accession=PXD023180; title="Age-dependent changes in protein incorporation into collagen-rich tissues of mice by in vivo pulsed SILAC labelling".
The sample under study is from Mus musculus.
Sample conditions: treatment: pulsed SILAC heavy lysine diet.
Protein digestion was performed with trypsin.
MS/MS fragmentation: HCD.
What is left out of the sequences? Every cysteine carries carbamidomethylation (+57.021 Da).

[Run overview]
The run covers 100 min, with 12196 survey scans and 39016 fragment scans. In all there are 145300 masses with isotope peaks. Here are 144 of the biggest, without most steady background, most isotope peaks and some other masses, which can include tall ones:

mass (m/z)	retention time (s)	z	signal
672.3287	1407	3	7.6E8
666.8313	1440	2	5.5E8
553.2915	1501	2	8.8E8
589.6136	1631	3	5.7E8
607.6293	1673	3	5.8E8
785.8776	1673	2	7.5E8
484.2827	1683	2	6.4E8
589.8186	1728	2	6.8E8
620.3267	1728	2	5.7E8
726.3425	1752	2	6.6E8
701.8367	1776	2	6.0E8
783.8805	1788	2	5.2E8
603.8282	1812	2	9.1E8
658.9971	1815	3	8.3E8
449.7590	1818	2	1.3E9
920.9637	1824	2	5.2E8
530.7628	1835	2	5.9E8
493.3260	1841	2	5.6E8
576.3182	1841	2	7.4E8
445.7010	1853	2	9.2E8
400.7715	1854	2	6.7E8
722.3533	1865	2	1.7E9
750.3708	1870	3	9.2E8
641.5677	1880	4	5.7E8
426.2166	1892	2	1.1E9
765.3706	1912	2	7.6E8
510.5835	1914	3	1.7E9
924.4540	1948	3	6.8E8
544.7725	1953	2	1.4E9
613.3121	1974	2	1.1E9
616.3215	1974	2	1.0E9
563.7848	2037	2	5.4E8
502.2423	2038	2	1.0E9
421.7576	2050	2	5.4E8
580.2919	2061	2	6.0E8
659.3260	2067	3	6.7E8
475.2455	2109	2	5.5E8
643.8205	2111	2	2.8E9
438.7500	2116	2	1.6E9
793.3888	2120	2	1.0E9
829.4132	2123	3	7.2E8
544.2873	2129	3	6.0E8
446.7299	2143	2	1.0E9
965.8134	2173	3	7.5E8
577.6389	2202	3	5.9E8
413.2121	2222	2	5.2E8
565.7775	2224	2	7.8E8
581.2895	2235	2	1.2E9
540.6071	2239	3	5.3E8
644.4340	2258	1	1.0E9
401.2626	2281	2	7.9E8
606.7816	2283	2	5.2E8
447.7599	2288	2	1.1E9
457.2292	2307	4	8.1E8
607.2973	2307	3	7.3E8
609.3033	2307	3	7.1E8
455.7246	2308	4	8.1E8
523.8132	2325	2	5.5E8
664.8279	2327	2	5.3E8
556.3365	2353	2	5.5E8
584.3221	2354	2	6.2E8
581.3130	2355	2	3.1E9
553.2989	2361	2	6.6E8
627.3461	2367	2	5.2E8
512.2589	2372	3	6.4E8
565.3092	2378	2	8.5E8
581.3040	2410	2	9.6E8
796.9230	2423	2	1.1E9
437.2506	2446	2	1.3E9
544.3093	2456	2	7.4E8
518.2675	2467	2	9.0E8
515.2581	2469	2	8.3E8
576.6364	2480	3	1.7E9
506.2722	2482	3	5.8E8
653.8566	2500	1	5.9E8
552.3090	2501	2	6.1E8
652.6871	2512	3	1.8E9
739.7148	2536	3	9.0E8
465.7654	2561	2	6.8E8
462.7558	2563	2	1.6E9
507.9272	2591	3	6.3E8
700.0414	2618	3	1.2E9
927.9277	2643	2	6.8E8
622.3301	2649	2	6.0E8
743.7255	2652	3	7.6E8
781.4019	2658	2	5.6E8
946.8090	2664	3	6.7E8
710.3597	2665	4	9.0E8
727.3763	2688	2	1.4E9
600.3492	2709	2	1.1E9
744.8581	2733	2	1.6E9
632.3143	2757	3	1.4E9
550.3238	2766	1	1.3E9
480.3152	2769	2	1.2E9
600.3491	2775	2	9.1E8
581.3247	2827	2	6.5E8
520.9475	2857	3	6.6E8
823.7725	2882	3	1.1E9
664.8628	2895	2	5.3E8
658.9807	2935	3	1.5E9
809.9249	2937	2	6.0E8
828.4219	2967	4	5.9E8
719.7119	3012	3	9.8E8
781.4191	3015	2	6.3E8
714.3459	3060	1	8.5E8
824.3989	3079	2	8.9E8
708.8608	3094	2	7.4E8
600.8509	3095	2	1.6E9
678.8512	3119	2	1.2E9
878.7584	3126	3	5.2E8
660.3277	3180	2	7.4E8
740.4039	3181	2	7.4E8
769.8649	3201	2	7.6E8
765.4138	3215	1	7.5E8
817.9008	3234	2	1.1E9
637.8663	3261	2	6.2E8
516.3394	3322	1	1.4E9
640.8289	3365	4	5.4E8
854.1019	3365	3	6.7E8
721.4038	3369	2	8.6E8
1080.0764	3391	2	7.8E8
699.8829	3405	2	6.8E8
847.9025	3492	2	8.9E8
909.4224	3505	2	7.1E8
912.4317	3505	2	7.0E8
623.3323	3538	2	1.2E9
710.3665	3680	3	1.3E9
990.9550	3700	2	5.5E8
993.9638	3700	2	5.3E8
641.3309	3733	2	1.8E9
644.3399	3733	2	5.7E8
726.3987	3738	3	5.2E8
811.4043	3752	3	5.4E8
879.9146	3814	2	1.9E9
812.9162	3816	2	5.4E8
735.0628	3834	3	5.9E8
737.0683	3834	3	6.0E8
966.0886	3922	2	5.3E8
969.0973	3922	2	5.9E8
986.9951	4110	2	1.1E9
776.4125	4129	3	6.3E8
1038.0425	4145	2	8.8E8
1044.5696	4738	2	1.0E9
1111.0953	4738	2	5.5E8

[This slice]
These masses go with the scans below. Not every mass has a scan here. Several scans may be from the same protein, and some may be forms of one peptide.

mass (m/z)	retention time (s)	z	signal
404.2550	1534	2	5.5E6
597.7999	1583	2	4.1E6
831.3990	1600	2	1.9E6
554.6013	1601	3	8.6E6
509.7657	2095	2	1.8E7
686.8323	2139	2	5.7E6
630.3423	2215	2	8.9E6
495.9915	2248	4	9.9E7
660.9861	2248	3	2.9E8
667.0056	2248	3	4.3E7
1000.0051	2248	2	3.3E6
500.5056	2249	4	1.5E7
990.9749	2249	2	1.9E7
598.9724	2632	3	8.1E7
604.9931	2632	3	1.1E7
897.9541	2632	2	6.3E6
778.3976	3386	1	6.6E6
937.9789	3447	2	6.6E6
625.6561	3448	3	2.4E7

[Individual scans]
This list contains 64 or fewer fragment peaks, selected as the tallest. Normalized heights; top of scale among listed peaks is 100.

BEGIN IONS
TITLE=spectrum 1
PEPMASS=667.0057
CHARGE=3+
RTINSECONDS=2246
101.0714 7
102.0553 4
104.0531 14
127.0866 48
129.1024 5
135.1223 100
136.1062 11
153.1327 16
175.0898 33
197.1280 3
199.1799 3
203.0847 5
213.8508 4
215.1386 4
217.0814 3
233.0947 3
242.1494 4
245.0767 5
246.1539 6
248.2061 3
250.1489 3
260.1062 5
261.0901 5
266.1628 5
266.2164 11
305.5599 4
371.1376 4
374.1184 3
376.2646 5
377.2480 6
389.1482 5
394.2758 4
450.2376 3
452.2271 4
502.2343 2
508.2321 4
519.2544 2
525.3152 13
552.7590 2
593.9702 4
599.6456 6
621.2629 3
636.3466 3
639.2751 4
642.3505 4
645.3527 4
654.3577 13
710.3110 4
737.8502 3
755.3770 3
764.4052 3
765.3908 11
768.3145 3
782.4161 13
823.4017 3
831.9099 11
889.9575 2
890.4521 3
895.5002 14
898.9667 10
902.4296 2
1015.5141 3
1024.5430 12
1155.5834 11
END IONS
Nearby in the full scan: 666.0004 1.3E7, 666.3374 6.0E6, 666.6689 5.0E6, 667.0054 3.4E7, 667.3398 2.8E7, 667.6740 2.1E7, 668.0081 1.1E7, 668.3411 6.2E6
Peak identities: y1 = 153.1327, y2 = 266.2164, y3 = 394.2758, y4 = 525.3152, y5 = 654.3577, y6 = 782.4161, y7 = 895.5002, y8 = 1024.5430, y9 = 1155.5834, y10++ = 645.3527, y13++ = 831.9099, y14++ = 898.9667, y14+++ = 599.6456, b2 = 203.0847, b4 = 452.2271, b6 = 710.3110, b9++ = 552.7590, b12++ = 737.8502, y1-H2O = 135.1223, y1-NH3 = 136.1062, y2-H2O = 248.2061, y3-H2O = 376.2646, y3-NH3 = 377.2480, y5-H2O = 636.3466, y6-H2O = 764.4052, y6-NH3 = 765.3908, y13-NH3++ = 823.4017, y14-H2O++ = 889.9575, y14-NH3++ = 890.4521, a2 = 175.0898, internal DE-CO = 217.0814, internal ME-CO = 233.0947, internal LQ = 242.1494, internal DE = 245.0767, internal K[Label:13C(6)]D = 250.1489, internal MQ = 260.1062, internal ME = 261.0901, internal MK[Label:13C(6)] = 266.1628, internal QEM-H2O = 371.1376, internal DEE = 374.1184, internal QEM = 389.1482, internal MELQ = 502.2343, internal K[Label:13C(6)]DEE = 508.2321, imm Q = 101.0714, imm E = 102.0553, imm M = 104.0531
Best match: AMK[Label:13C(6)]DEEK[Label:13C(6)]MELQEMQLK[Label:13C(6)]
Confidence in the match: confident, 99%
Protein: Tropomyosin beta chain (Tpm2, P58774)

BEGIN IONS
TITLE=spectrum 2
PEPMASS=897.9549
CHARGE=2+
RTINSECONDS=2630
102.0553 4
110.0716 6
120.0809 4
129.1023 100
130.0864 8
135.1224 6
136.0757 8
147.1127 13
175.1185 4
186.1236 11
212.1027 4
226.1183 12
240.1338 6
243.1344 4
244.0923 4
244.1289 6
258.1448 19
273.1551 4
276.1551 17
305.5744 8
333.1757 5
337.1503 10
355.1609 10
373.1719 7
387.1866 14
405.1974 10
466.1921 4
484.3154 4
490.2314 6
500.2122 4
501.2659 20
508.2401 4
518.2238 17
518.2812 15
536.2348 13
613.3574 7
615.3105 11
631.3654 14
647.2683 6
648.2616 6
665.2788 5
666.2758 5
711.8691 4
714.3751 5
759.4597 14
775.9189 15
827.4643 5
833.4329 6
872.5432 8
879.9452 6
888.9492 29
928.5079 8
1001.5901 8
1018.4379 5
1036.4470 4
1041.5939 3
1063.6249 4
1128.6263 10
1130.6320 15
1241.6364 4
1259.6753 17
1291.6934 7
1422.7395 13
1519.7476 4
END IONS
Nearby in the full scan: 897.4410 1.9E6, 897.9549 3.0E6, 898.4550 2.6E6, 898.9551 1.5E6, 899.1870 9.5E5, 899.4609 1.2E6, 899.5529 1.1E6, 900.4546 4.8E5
Peak identities: y1 = 147.1127, y2 = 276.1551, y3 = 405.1974, y4 = 518.2812, y5 = 631.3654, y6 = 759.4597, y7 = 872.5432, y8 = 1001.5901, y9 = 1130.6320, y10 = 1259.6753, y11 = 1422.7395, y11++ = 711.8691, y12++ = 775.9189, y13++ = 833.4329, b3 = 373.1719, b4 = 536.2348, b5 = 665.2788, b8 = 1036.4470, b12 = 1519.7476, y1-H2O = 129.1023, y1-NH3 = 130.0864, y2-H2O = 258.1448, y3-H2O = 387.1866, y5-H2O = 613.3574, b3-H2O = 355.1609, b4-H2O = 518.2238, b5-H2O = 647.2683, b8-H2O = 1018.4379, a1 = 102.0553, a4 = 508.2401, precursor-H2O++ = 888.9492, internal EI = 243.1344, internal DK = 244.1289, internal EIKL = 484.3154, imm Y = 136.0757
Best match: EDKYEEEIKLLEEK
Confidence in the match: confident, 99%
Protein: Tropomyosin beta chain (Tpm2, P58774)

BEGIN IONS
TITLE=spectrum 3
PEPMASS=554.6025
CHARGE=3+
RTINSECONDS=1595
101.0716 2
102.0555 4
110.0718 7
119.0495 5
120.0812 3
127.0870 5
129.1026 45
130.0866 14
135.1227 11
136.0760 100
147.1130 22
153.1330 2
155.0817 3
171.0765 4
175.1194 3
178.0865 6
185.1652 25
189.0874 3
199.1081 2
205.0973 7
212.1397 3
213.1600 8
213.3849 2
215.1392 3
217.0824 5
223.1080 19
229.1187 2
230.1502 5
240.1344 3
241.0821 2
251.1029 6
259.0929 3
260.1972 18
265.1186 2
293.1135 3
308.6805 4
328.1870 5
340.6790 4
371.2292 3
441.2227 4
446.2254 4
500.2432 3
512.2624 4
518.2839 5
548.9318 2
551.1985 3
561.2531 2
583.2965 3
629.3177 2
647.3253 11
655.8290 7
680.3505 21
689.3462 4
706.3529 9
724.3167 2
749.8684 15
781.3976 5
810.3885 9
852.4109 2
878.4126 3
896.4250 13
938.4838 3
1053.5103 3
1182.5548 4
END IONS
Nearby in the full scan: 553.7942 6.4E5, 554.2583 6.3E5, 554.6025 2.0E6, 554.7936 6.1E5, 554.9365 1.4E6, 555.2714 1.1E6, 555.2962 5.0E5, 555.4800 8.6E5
Peak identities: y1 = 147.1130, y2 = 260.1972, y4 = 518.2839, y5 = 647.3253, y6 = 810.3885, y7 = 938.4838, y8 = 1053.5103, y9 = 1182.5548, y10++ = 655.8290, y11++ = 706.3529, y12++ = 749.8684, b2 = 251.1029, b6 = 724.3167, b7 = 852.4109, y1-H2O = 129.1026, y1-NH3 = 130.0866, y3-H2O = 371.2292, y5-H2O = 629.3177, a2 = 223.1080, precursor-NH3+++ = 548.9318, internal ST-H2O = 171.0765, internal ST = 189.0874, internal TK-H2O = 212.1397, internal TK = 230.1502, internal EE-H2O = 241.0821, internal EE = 259.0929, internal YE-CO = 265.1186, internal YE = 293.1135, internal STKE = 446.2254, internal YEEE = 551.1985, imm E = 102.0555, imm Y = 136.0760
Best match: YSTKEDKYEEEIK
Confidence in the match: confident, 99%
Protein: Tropomyosin beta chain (Tpm2, P58774)

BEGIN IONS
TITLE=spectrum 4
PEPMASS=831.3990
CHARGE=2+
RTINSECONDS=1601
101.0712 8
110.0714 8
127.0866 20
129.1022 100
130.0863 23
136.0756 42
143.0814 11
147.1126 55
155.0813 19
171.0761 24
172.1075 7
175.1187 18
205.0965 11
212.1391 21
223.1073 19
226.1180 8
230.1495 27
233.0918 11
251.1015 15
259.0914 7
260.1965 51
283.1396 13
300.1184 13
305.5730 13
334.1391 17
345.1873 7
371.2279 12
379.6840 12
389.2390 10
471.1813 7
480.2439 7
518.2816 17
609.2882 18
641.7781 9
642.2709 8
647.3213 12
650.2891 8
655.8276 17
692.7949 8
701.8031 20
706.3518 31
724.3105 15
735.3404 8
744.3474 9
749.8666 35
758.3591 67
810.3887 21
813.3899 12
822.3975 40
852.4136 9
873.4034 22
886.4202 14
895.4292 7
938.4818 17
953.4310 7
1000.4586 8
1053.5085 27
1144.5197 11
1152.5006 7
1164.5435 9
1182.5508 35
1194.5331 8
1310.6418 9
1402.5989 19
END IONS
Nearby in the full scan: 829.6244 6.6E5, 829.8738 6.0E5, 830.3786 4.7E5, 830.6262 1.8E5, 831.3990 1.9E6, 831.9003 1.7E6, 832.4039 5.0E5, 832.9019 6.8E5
The same neutral mass as scan 3, at another charge and at about the same time. Recurring here: scan 3's y5, y6, y7, y8, y9, y10++, y11++ and y12++.
Peak identities: y1 = 147.1126, y2 = 260.1965, y3 = 389.2390, y4 = 518.2816, y5 = 647.3213, y6 = 810.3887, y7 = 938.4818, y8 = 1053.5085, y9 = 1182.5508, y10 = 1310.6418, y10++ = 655.8276, y11++ = 706.3518, y12++ = 749.8666, b2 = 251.1015, b4 = 480.2439, b5 = 609.2882, b6 = 724.3105, b7 = 852.4136, b9 = 1144.5197, b11 = 1402.5989, b11++ = 701.8031, y1-H2O = 129.1022, y1-NH3 = 130.0863, y3-H2O = 371.2279, y9-H2O = 1164.5435, b2-H2O = 233.0918, b3-H2O = 334.1391, b11-H2O++ = 692.7949, a2 = 223.1073, precursor-H2O++ = 822.3975, internal TK-H2O = 212.1391, internal TK = 230.1495, internal EE = 259.0914, imm Y = 136.0756
Best match: YSTKEDKYEEEIK
Confidence in the match: confident, 99%
Protein: Tropomyosin beta chain (Tpm2, P58774)

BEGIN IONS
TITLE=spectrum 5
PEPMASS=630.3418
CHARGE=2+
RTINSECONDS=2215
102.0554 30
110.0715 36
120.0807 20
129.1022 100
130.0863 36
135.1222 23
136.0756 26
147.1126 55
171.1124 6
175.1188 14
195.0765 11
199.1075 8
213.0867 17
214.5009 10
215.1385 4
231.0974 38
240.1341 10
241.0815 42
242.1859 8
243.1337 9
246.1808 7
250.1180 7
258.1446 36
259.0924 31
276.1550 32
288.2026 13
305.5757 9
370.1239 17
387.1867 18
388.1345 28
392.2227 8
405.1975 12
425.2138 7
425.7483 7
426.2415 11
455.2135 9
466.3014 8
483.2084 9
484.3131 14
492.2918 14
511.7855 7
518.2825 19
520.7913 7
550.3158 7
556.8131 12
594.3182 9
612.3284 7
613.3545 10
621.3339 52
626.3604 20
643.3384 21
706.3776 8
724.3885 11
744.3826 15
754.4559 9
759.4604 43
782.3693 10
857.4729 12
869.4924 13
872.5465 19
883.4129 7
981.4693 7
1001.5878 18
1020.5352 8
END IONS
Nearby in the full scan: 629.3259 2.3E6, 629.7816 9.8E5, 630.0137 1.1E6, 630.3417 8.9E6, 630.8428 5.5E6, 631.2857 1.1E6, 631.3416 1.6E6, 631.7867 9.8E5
Compared with scan 2, this peptide measures about 535.23 Da lighter. Shared peaks include that scan's y1, y2, y3, y4, y6, y7 and y8.
Peak identities: y1 = 147.1126, y2 = 276.1550, y3 = 405.1975, y4 = 518.2825, y6 = 759.4604, y7 = 872.5465, y8 = 1001.5878, b2 = 259.0924, b3 = 388.1345, y1-H2O = 129.1022, y1-NH3 = 130.0863, y2-H2O = 258.1446, y3-H2O = 387.1867, y5-H2O = 613.3545, y8-H2O++ = 492.2918, y9-H2O++ = 556.8131, b2-H2O = 241.0815, b3-H2O = 370.1239, b4-H2O = 483.2084, b6-H2O = 724.3885, a1 = 102.0554, a2 = 231.0974, precursor-H2O++ = 621.3339, internal EI-CO = 215.1385, internal IK = 242.1859, internal EI = 243.1337, internal EIKL = 484.3131
Best match: EEEIKLLEEK
Confidence in the match: confident, 99%
Protein: Tropomyosin beta chain (Tpm2, P58774)

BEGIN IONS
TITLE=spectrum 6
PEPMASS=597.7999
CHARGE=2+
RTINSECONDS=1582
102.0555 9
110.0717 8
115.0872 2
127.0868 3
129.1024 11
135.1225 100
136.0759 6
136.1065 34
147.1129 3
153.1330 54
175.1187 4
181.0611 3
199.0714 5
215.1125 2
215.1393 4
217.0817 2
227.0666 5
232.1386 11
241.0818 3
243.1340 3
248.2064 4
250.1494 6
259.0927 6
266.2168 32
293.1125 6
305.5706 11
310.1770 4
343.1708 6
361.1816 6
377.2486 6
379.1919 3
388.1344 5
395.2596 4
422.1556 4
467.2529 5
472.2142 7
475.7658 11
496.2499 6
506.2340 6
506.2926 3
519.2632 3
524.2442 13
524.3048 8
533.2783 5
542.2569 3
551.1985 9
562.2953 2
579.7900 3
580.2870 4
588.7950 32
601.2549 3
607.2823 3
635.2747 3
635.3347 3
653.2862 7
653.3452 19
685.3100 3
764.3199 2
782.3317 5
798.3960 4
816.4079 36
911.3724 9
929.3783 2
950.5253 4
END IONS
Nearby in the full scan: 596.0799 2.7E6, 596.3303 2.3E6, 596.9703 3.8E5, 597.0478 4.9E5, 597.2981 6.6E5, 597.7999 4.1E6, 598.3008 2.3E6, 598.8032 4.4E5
Peak identities: y1 = 153.1330, y2 = 266.2168, y3 = 395.2596, y4 = 524.3048, y5 = 653.3452, y6 = 816.4079, y7 = 950.5253, y7++ = 475.7658, y8++ = 533.2783, b3 = 379.1919, b4 = 542.2569, b7 = 929.3783, y1-H2O = 135.1225, y1-NH3 = 136.1065, y2-H2O = 248.2064, y3-H2O = 377.2486, y4-H2O = 506.2926, y5-H2O = 635.3347, y6-H2O = 798.3960, y7-NH3++ = 467.2529, b2-H2O = 227.0666, b3-H2O = 361.1816, b4-H2O = 524.2442, b5-H2O = 653.2862, b6-H2O = 782.3317, b7-H2O = 911.3724, a1 = 102.0555, a2 = 217.0817, precursor-H2O++ = 588.7950, internal EI-CO = 215.1393, internal EE-H2O = 241.0818, internal EI = 243.1340, internal DK[Label:13C(6)] = 250.1494, internal EE = 259.0927, internal YE = 293.1125, internal EEE = 388.1344, internal YEE = 422.1556, internal YEEE = 551.1985, imm Y = 136.0759
Best match: EDK[Label:13C(6)]YEEEIK[Label:13C(6)]
Confidence in the match: confident, 99%
Protein: Tropomyosin beta chain (Tpm2, P58774) (or a close relative)

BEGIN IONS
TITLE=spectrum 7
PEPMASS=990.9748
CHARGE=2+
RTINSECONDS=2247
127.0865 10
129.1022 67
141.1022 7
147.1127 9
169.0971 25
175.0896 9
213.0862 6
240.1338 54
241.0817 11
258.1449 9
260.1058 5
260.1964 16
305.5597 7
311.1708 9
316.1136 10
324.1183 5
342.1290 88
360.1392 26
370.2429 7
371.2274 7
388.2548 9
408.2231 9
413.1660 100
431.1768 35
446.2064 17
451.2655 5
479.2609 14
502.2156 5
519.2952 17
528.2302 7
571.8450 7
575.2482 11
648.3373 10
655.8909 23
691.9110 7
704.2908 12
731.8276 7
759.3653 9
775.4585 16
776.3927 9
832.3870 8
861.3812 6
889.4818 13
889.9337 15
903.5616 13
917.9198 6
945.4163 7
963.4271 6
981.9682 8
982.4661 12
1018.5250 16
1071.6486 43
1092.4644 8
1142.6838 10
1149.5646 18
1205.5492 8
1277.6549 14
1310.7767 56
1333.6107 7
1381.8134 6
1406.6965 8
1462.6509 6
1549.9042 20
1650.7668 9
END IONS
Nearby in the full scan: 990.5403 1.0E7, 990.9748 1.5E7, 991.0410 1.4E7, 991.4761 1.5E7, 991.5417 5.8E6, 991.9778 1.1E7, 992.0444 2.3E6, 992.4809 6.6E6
Peak identities: y1 = 147.1127, y2 = 260.1964, y3 = 388.2548, y4 = 519.2952, y5 = 648.3373, y6 = 776.3927, y7 = 889.4818, y8 = 1018.5250, y9 = 1149.5646, y10 = 1277.6549, y11 = 1406.6965, y13 = 1650.7668, y14++ = 889.9337, b4 = 446.2064, b5 = 575.2482, b6 = 704.2908, b7 = 832.3870, b8 = 963.4271, b9 = 1092.4644, b10 = 1205.5492, b11 = 1333.6107, b12 = 1462.6509, b12++ = 731.8276, b14++ = 861.3812, b15++ = 917.9198, y1-H2O = 129.1022, y3-H2O = 370.2429, y3-NH3 = 371.2274, y6-NH3 = 759.3653, b8-H2O = 945.4163, a2 = 175.0896, precursor-H2O++ = 981.9682, precursor-NH3++ = 982.4661, internal KDEE = 502.2156
Best match: AMKDEEKMELQEMQLK
Confidence in the match: confident, 99%
Protein: Tropomyosin beta chain (Tpm2, P58774)

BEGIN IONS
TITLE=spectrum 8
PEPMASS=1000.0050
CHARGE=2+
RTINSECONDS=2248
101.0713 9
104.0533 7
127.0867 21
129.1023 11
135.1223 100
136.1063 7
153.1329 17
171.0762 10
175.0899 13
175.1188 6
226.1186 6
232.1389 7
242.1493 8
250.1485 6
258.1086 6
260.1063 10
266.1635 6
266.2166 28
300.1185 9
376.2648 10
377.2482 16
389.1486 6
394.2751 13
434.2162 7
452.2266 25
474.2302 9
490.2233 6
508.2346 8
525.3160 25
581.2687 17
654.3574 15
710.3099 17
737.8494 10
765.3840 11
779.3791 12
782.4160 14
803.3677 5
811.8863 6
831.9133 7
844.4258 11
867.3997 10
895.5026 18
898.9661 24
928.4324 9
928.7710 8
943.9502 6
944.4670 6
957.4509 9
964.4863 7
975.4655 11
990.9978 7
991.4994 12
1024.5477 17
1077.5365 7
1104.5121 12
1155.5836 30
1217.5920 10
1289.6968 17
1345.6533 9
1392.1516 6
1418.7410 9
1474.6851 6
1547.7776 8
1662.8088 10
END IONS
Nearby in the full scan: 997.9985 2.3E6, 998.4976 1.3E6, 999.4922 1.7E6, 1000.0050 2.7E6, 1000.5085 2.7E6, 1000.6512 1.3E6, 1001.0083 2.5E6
The same neutral mass as scan 1, at another charge and at about the same time. The peaks in common include that scan's y4, y5, y6, y7, y8, y9, y13++ and y14++.
Peak identities: y1 = 153.1329, y2 = 266.2166, y3 = 394.2751, y4 = 525.3160, y5 = 654.3574, y6 = 782.4160, y7 = 895.5026, y8 = 1024.5477, y9 = 1155.5836, y10 = 1289.6968, y11 = 1418.7410, y12 = 1547.7776, y13 = 1662.8088, y13++ = 831.9133, y14++ = 898.9661, y15++ = 964.4863, b4 = 452.2266, b5 = 581.2687, b6 = 710.3099, b7 = 844.4258, b8 = 975.4655, b9 = 1104.5121, b10 = 1217.5920, b11 = 1345.6533, b12 = 1474.6851, b12++ = 737.8494, b13++ = 803.3677, b14++ = 867.3997, y1-H2O = 135.1223, y1-NH3 = 136.1063, y3-H2O = 376.2648, y3-NH3 = 377.2482, y6-NH3 = 765.3840, b4-H2O = 434.2162, b8-H2O = 957.4509, a2 = 175.0899, precursor-H2O++ = 990.9978, precursor-NH3++ = 991.4994, internal LQ = 242.1493, internal K[Label:13C(6)]D = 250.1485, internal QE = 258.1086, internal MQ = 260.1063, internal MK[Label:13C(6)] = 266.1635, internal QEM = 389.1486, internal K[Label:13C(6)]DEE = 508.2346, imm Q = 101.0713, imm M = 104.0533
Best match: AMK[Label:13C(6)]DEEK[Label:13C(6)]MELQEMQLK[Label:13C(6)]
Confidence in the match: confident, 99%
Protein: Tropomyosin beta chain (Tpm2, P58774)

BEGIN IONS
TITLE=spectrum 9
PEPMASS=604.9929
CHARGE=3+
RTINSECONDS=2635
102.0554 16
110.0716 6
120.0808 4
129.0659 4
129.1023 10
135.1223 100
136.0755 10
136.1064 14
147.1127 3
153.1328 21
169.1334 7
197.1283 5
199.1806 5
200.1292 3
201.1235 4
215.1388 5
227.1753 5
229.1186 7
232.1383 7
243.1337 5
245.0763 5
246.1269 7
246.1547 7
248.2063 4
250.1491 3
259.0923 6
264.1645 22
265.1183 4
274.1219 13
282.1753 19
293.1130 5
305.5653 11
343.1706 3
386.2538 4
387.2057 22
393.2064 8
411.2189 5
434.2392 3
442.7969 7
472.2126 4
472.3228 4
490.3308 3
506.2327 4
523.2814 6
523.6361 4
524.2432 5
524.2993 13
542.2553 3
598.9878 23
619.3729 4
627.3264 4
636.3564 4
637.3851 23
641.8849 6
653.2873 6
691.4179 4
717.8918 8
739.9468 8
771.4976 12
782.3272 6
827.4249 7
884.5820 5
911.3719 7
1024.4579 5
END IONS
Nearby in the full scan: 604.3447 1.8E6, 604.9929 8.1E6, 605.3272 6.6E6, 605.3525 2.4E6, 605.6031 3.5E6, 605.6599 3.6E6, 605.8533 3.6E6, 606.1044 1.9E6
Against scan 6, the neutral mass is about 618.37 Da heavier. The peaks in common include scan 6's b4 and y1. Moved by the same mass: that scan's y2 to 884.5820 (y7 here).
Peak identities: y1 = 153.1328, y2 = 282.1753, y3 = 411.2189, y4 = 524.2993, y5 = 637.3851, y6 = 771.4976, y6++ = 386.2538, y7 = 884.5820, y7++ = 442.7969, y10++ = 636.3564, y11++ = 717.8918, y12+++ = 523.6361, b2 = 245.0763, b4 = 542.2553, y1-H2O = 135.1223, y1-NH3 = 136.1064, y2-H2O = 264.1645, y3-H2O = 393.2064, y5-H2O = 619.3729, b4-H2O = 524.2432, b5-H2O = 653.2873, b6-H2O = 782.3272, b7-H2O = 911.3719, b8-H2O = 1024.4579, a1 = 102.0554, precursor-H2O+++ = 598.9878, internal LL-CO = 199.1806, internal EI-CO = 215.1388, internal LL = 227.1753, internal EI = 243.1337, internal IK[Label:13C(6)] = 248.2063, internal DK[Label:13C(6)] = 250.1491, internal EE = 259.0923, internal YE-CO = 265.1183, internal YE = 293.1130, internal EIK[Label:13C(6)]L = 490.3308, imm Y = 136.0755
Best match: EDK[Label:13C(6)]YEEEIK[Label:13C(6)]LLEEK[Label:13C(6)]
Confidence in the match: confident, 99%
Protein: Tropomyosin beta chain (Tpm2, P58774)

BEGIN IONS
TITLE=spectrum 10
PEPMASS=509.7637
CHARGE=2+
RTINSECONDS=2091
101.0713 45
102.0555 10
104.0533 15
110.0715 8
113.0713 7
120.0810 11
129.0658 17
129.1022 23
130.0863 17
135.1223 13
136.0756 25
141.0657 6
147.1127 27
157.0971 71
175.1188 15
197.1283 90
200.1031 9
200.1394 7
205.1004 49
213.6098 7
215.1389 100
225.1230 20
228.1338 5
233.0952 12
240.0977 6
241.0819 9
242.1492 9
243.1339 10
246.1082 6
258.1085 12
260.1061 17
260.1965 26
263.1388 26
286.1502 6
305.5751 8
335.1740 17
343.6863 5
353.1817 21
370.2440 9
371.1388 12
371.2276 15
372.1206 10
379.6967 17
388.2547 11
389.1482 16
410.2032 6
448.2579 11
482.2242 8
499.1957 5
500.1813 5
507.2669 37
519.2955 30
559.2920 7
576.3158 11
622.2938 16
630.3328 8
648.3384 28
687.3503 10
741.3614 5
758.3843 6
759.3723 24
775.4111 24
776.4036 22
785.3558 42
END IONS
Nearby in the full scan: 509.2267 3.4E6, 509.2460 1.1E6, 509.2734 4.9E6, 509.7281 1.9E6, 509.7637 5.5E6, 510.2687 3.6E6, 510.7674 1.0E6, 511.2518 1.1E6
Relative to scan 7, this peptide measures about 962.42 Da lighter. The peaks in common include that scan's y1, y2, y3, y4, y5 and y6. Moved by the same mass: scan 7's b10 to 243.1339 (b2 here).
Peak identities: y1 = 147.1127, y2 = 260.1965, y3 = 388.2547, y4 = 519.2955, y5 = 648.3384, y6 = 776.4036, b2 = 243.1339, y1-H2O = 129.1022, y1-NH3 = 130.0863, y3-H2O = 370.2440, y3-NH3 = 371.2276, y5-H2O = 630.3328, y6-H2O = 758.3843, y6-NH3 = 759.3723, y6-H2O++ = 379.6967, b2-H2O = 225.1230, b3-H2O = 353.1817, b4-H2O = 482.2242, a1 = 102.0555, a2 = 215.1389, internal QEM-H2O = 371.1388, internal QEM = 389.1482, imm Q = 101.0713, imm M = 104.0533
Best match: ELQEMQLK
Confidence in the match: confident, 99%
Protein: Tropomyosin beta chain (Tpm2, P58774)

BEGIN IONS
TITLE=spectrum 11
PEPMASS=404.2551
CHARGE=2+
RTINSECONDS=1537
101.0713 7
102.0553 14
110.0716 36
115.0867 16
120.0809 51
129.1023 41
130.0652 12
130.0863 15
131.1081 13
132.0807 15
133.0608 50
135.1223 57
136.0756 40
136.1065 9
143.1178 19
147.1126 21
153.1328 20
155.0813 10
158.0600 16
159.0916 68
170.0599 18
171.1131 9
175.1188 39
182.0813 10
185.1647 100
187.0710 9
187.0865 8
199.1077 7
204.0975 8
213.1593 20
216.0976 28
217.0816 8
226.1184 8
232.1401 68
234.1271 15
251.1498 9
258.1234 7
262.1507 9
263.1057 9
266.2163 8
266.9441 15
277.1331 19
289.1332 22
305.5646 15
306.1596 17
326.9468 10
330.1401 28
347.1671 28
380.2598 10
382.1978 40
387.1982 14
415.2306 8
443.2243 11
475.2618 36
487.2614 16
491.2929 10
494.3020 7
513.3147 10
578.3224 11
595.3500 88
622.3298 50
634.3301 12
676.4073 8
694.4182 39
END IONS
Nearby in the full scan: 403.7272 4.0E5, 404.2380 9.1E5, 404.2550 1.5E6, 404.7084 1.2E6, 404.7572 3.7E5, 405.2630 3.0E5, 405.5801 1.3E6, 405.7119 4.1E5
Peak identities: y1 = 153.1328, y2 = 266.2163, y3 = 380.2598, y4 = 494.3020, y5 = 595.3500, y6 = 694.4182, b2 = 213.1593, y1-H2O = 135.1223, y1-NH3 = 136.1065, y5-NH3 = 578.3224, y6-H2O = 676.4073, a2 = 185.1647, internal TNN = 330.1401, internal TNNL = 443.2243
Best match: IVTNNLK[Label:13C(6)]
Confidence in the match: confident, 99%
Protein: Tropomyosin beta chain (Tpm2, P58774) (or a close relative)

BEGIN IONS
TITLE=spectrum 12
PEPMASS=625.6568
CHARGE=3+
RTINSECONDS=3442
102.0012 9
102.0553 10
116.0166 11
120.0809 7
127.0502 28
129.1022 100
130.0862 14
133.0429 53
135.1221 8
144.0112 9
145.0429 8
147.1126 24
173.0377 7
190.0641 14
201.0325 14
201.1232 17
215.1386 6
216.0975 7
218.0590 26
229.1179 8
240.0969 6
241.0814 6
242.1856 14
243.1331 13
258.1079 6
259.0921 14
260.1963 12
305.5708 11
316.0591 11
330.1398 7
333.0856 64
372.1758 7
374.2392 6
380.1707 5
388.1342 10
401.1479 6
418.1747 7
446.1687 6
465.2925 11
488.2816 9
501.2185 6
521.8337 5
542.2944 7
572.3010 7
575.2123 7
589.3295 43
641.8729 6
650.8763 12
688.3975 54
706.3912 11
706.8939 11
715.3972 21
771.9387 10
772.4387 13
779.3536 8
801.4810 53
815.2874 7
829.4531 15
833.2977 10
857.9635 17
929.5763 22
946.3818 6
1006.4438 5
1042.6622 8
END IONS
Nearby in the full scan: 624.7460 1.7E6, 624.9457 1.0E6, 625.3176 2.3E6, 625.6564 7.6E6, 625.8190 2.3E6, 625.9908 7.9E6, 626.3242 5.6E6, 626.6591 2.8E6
Peak identities: y1 = 147.1126, y2 = 260.1963, y3 = 374.2392, y4 = 488.2816, y5 = 589.3295, y6 = 688.3975, y7 = 801.4810, y8 = 929.5763, y8++ = 465.2925, y9 = 1042.6622, y9++ = 521.8337, y11++ = 650.8763, y12++ = 715.3972, y13++ = 771.9387, y14++ = 829.4531, y15++ = 857.9635, b2 = 218.0590, b3 = 333.0856, b4 = 446.1687, b5 = 575.2123, b7 = 833.2977, b8 = 946.3818, y1-H2O = 129.1022, y1-NH3 = 130.0862, y2-H2O = 242.1856, y5-NH3 = 572.3010, y11-H2O++ = 641.8729, y12-H2O++ = 706.3912, b7-H2O = 815.2874, a1 = 133.0429, a2 = 190.0641, a4 = 418.1747, internal VT = 201.1232, internal LE-CO = 215.1386, internal TN = 216.0975, internal DL = 229.1179, internal EE-H2O = 241.0814, internal LE = 243.1331, internal EE = 259.0921, internal TNN = 330.1398, internal LEE = 372.1758, internal EEE = 388.1342, internal LEEE = 501.2185, imm E = 102.0553, y12-H2O++ isotope = 706.8939, y13++ isotope = 772.4387
Best match: CGDLEEELKIVTNNLK
Confidence in the match: confident, 99%
Protein: Tropomyosin beta chain (Tpm2, P58774)

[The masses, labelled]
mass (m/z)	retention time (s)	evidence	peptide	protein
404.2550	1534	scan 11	IVTNNLK[Label:13C(6)]	Tpm2 (or a close relative)
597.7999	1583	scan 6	EDK[Label:13C(6)]YEEEIK[Label:13C(6)]	Tpm2 (or a close relative)
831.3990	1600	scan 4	YSTKEDKYEEEIK	Tpm2
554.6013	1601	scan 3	YSTKEDKYEEEIK	Tpm2
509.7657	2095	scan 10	ELQEMQLK	Tpm2
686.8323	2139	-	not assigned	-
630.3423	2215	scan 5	EEEIKLLEEK	Tpm2
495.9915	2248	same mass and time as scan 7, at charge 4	AMKDEEKMELQEMQLK	Tpm2
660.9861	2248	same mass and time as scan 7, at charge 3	AMKDEEKMELQEMQLK	Tpm2
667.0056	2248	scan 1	AMK[Label:13C(6)]DEEK[Label:13C(6)]MELQEMQLK[Label:13C(6)]	Tpm2
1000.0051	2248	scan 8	AMK[Label:13C(6)]DEEK[Label:13C(6)]MELQEMQLK[Label:13C(6)]	Tpm2
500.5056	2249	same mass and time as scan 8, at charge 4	AMK[Label:13C(6)]DEEK[Label:13C(6)]MELQEMQLK[Label:13C(6)]	Tpm2
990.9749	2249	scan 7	AMKDEEKMELQEMQLK	Tpm2
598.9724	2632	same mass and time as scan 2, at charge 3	EDKYEEEIKLLEEK	Tpm2
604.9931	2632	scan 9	EDK[Label:13C(6)]YEEEIK[Label:13C(6)]LLEEK[Label:13C(6)]	Tpm2
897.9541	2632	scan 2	EDKYEEEIKLLEEK	Tpm2
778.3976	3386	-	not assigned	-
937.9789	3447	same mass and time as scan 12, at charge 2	CGDLEEELKIVTNNLK	Tpm2
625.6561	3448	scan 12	CGDLEEELKIVTNNLK	Tpm2

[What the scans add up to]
- Scans 1, 2, 3, 4, 5, 6, 7, 8, 9, 10, 11 and 12: 8 peptides of Tropomyosin beta chain (Tpm2, P58774). These scans cover residues 134-149, 190-205 and 214-231 of its 284 residues. 2 of the peptides could also come from a close relative.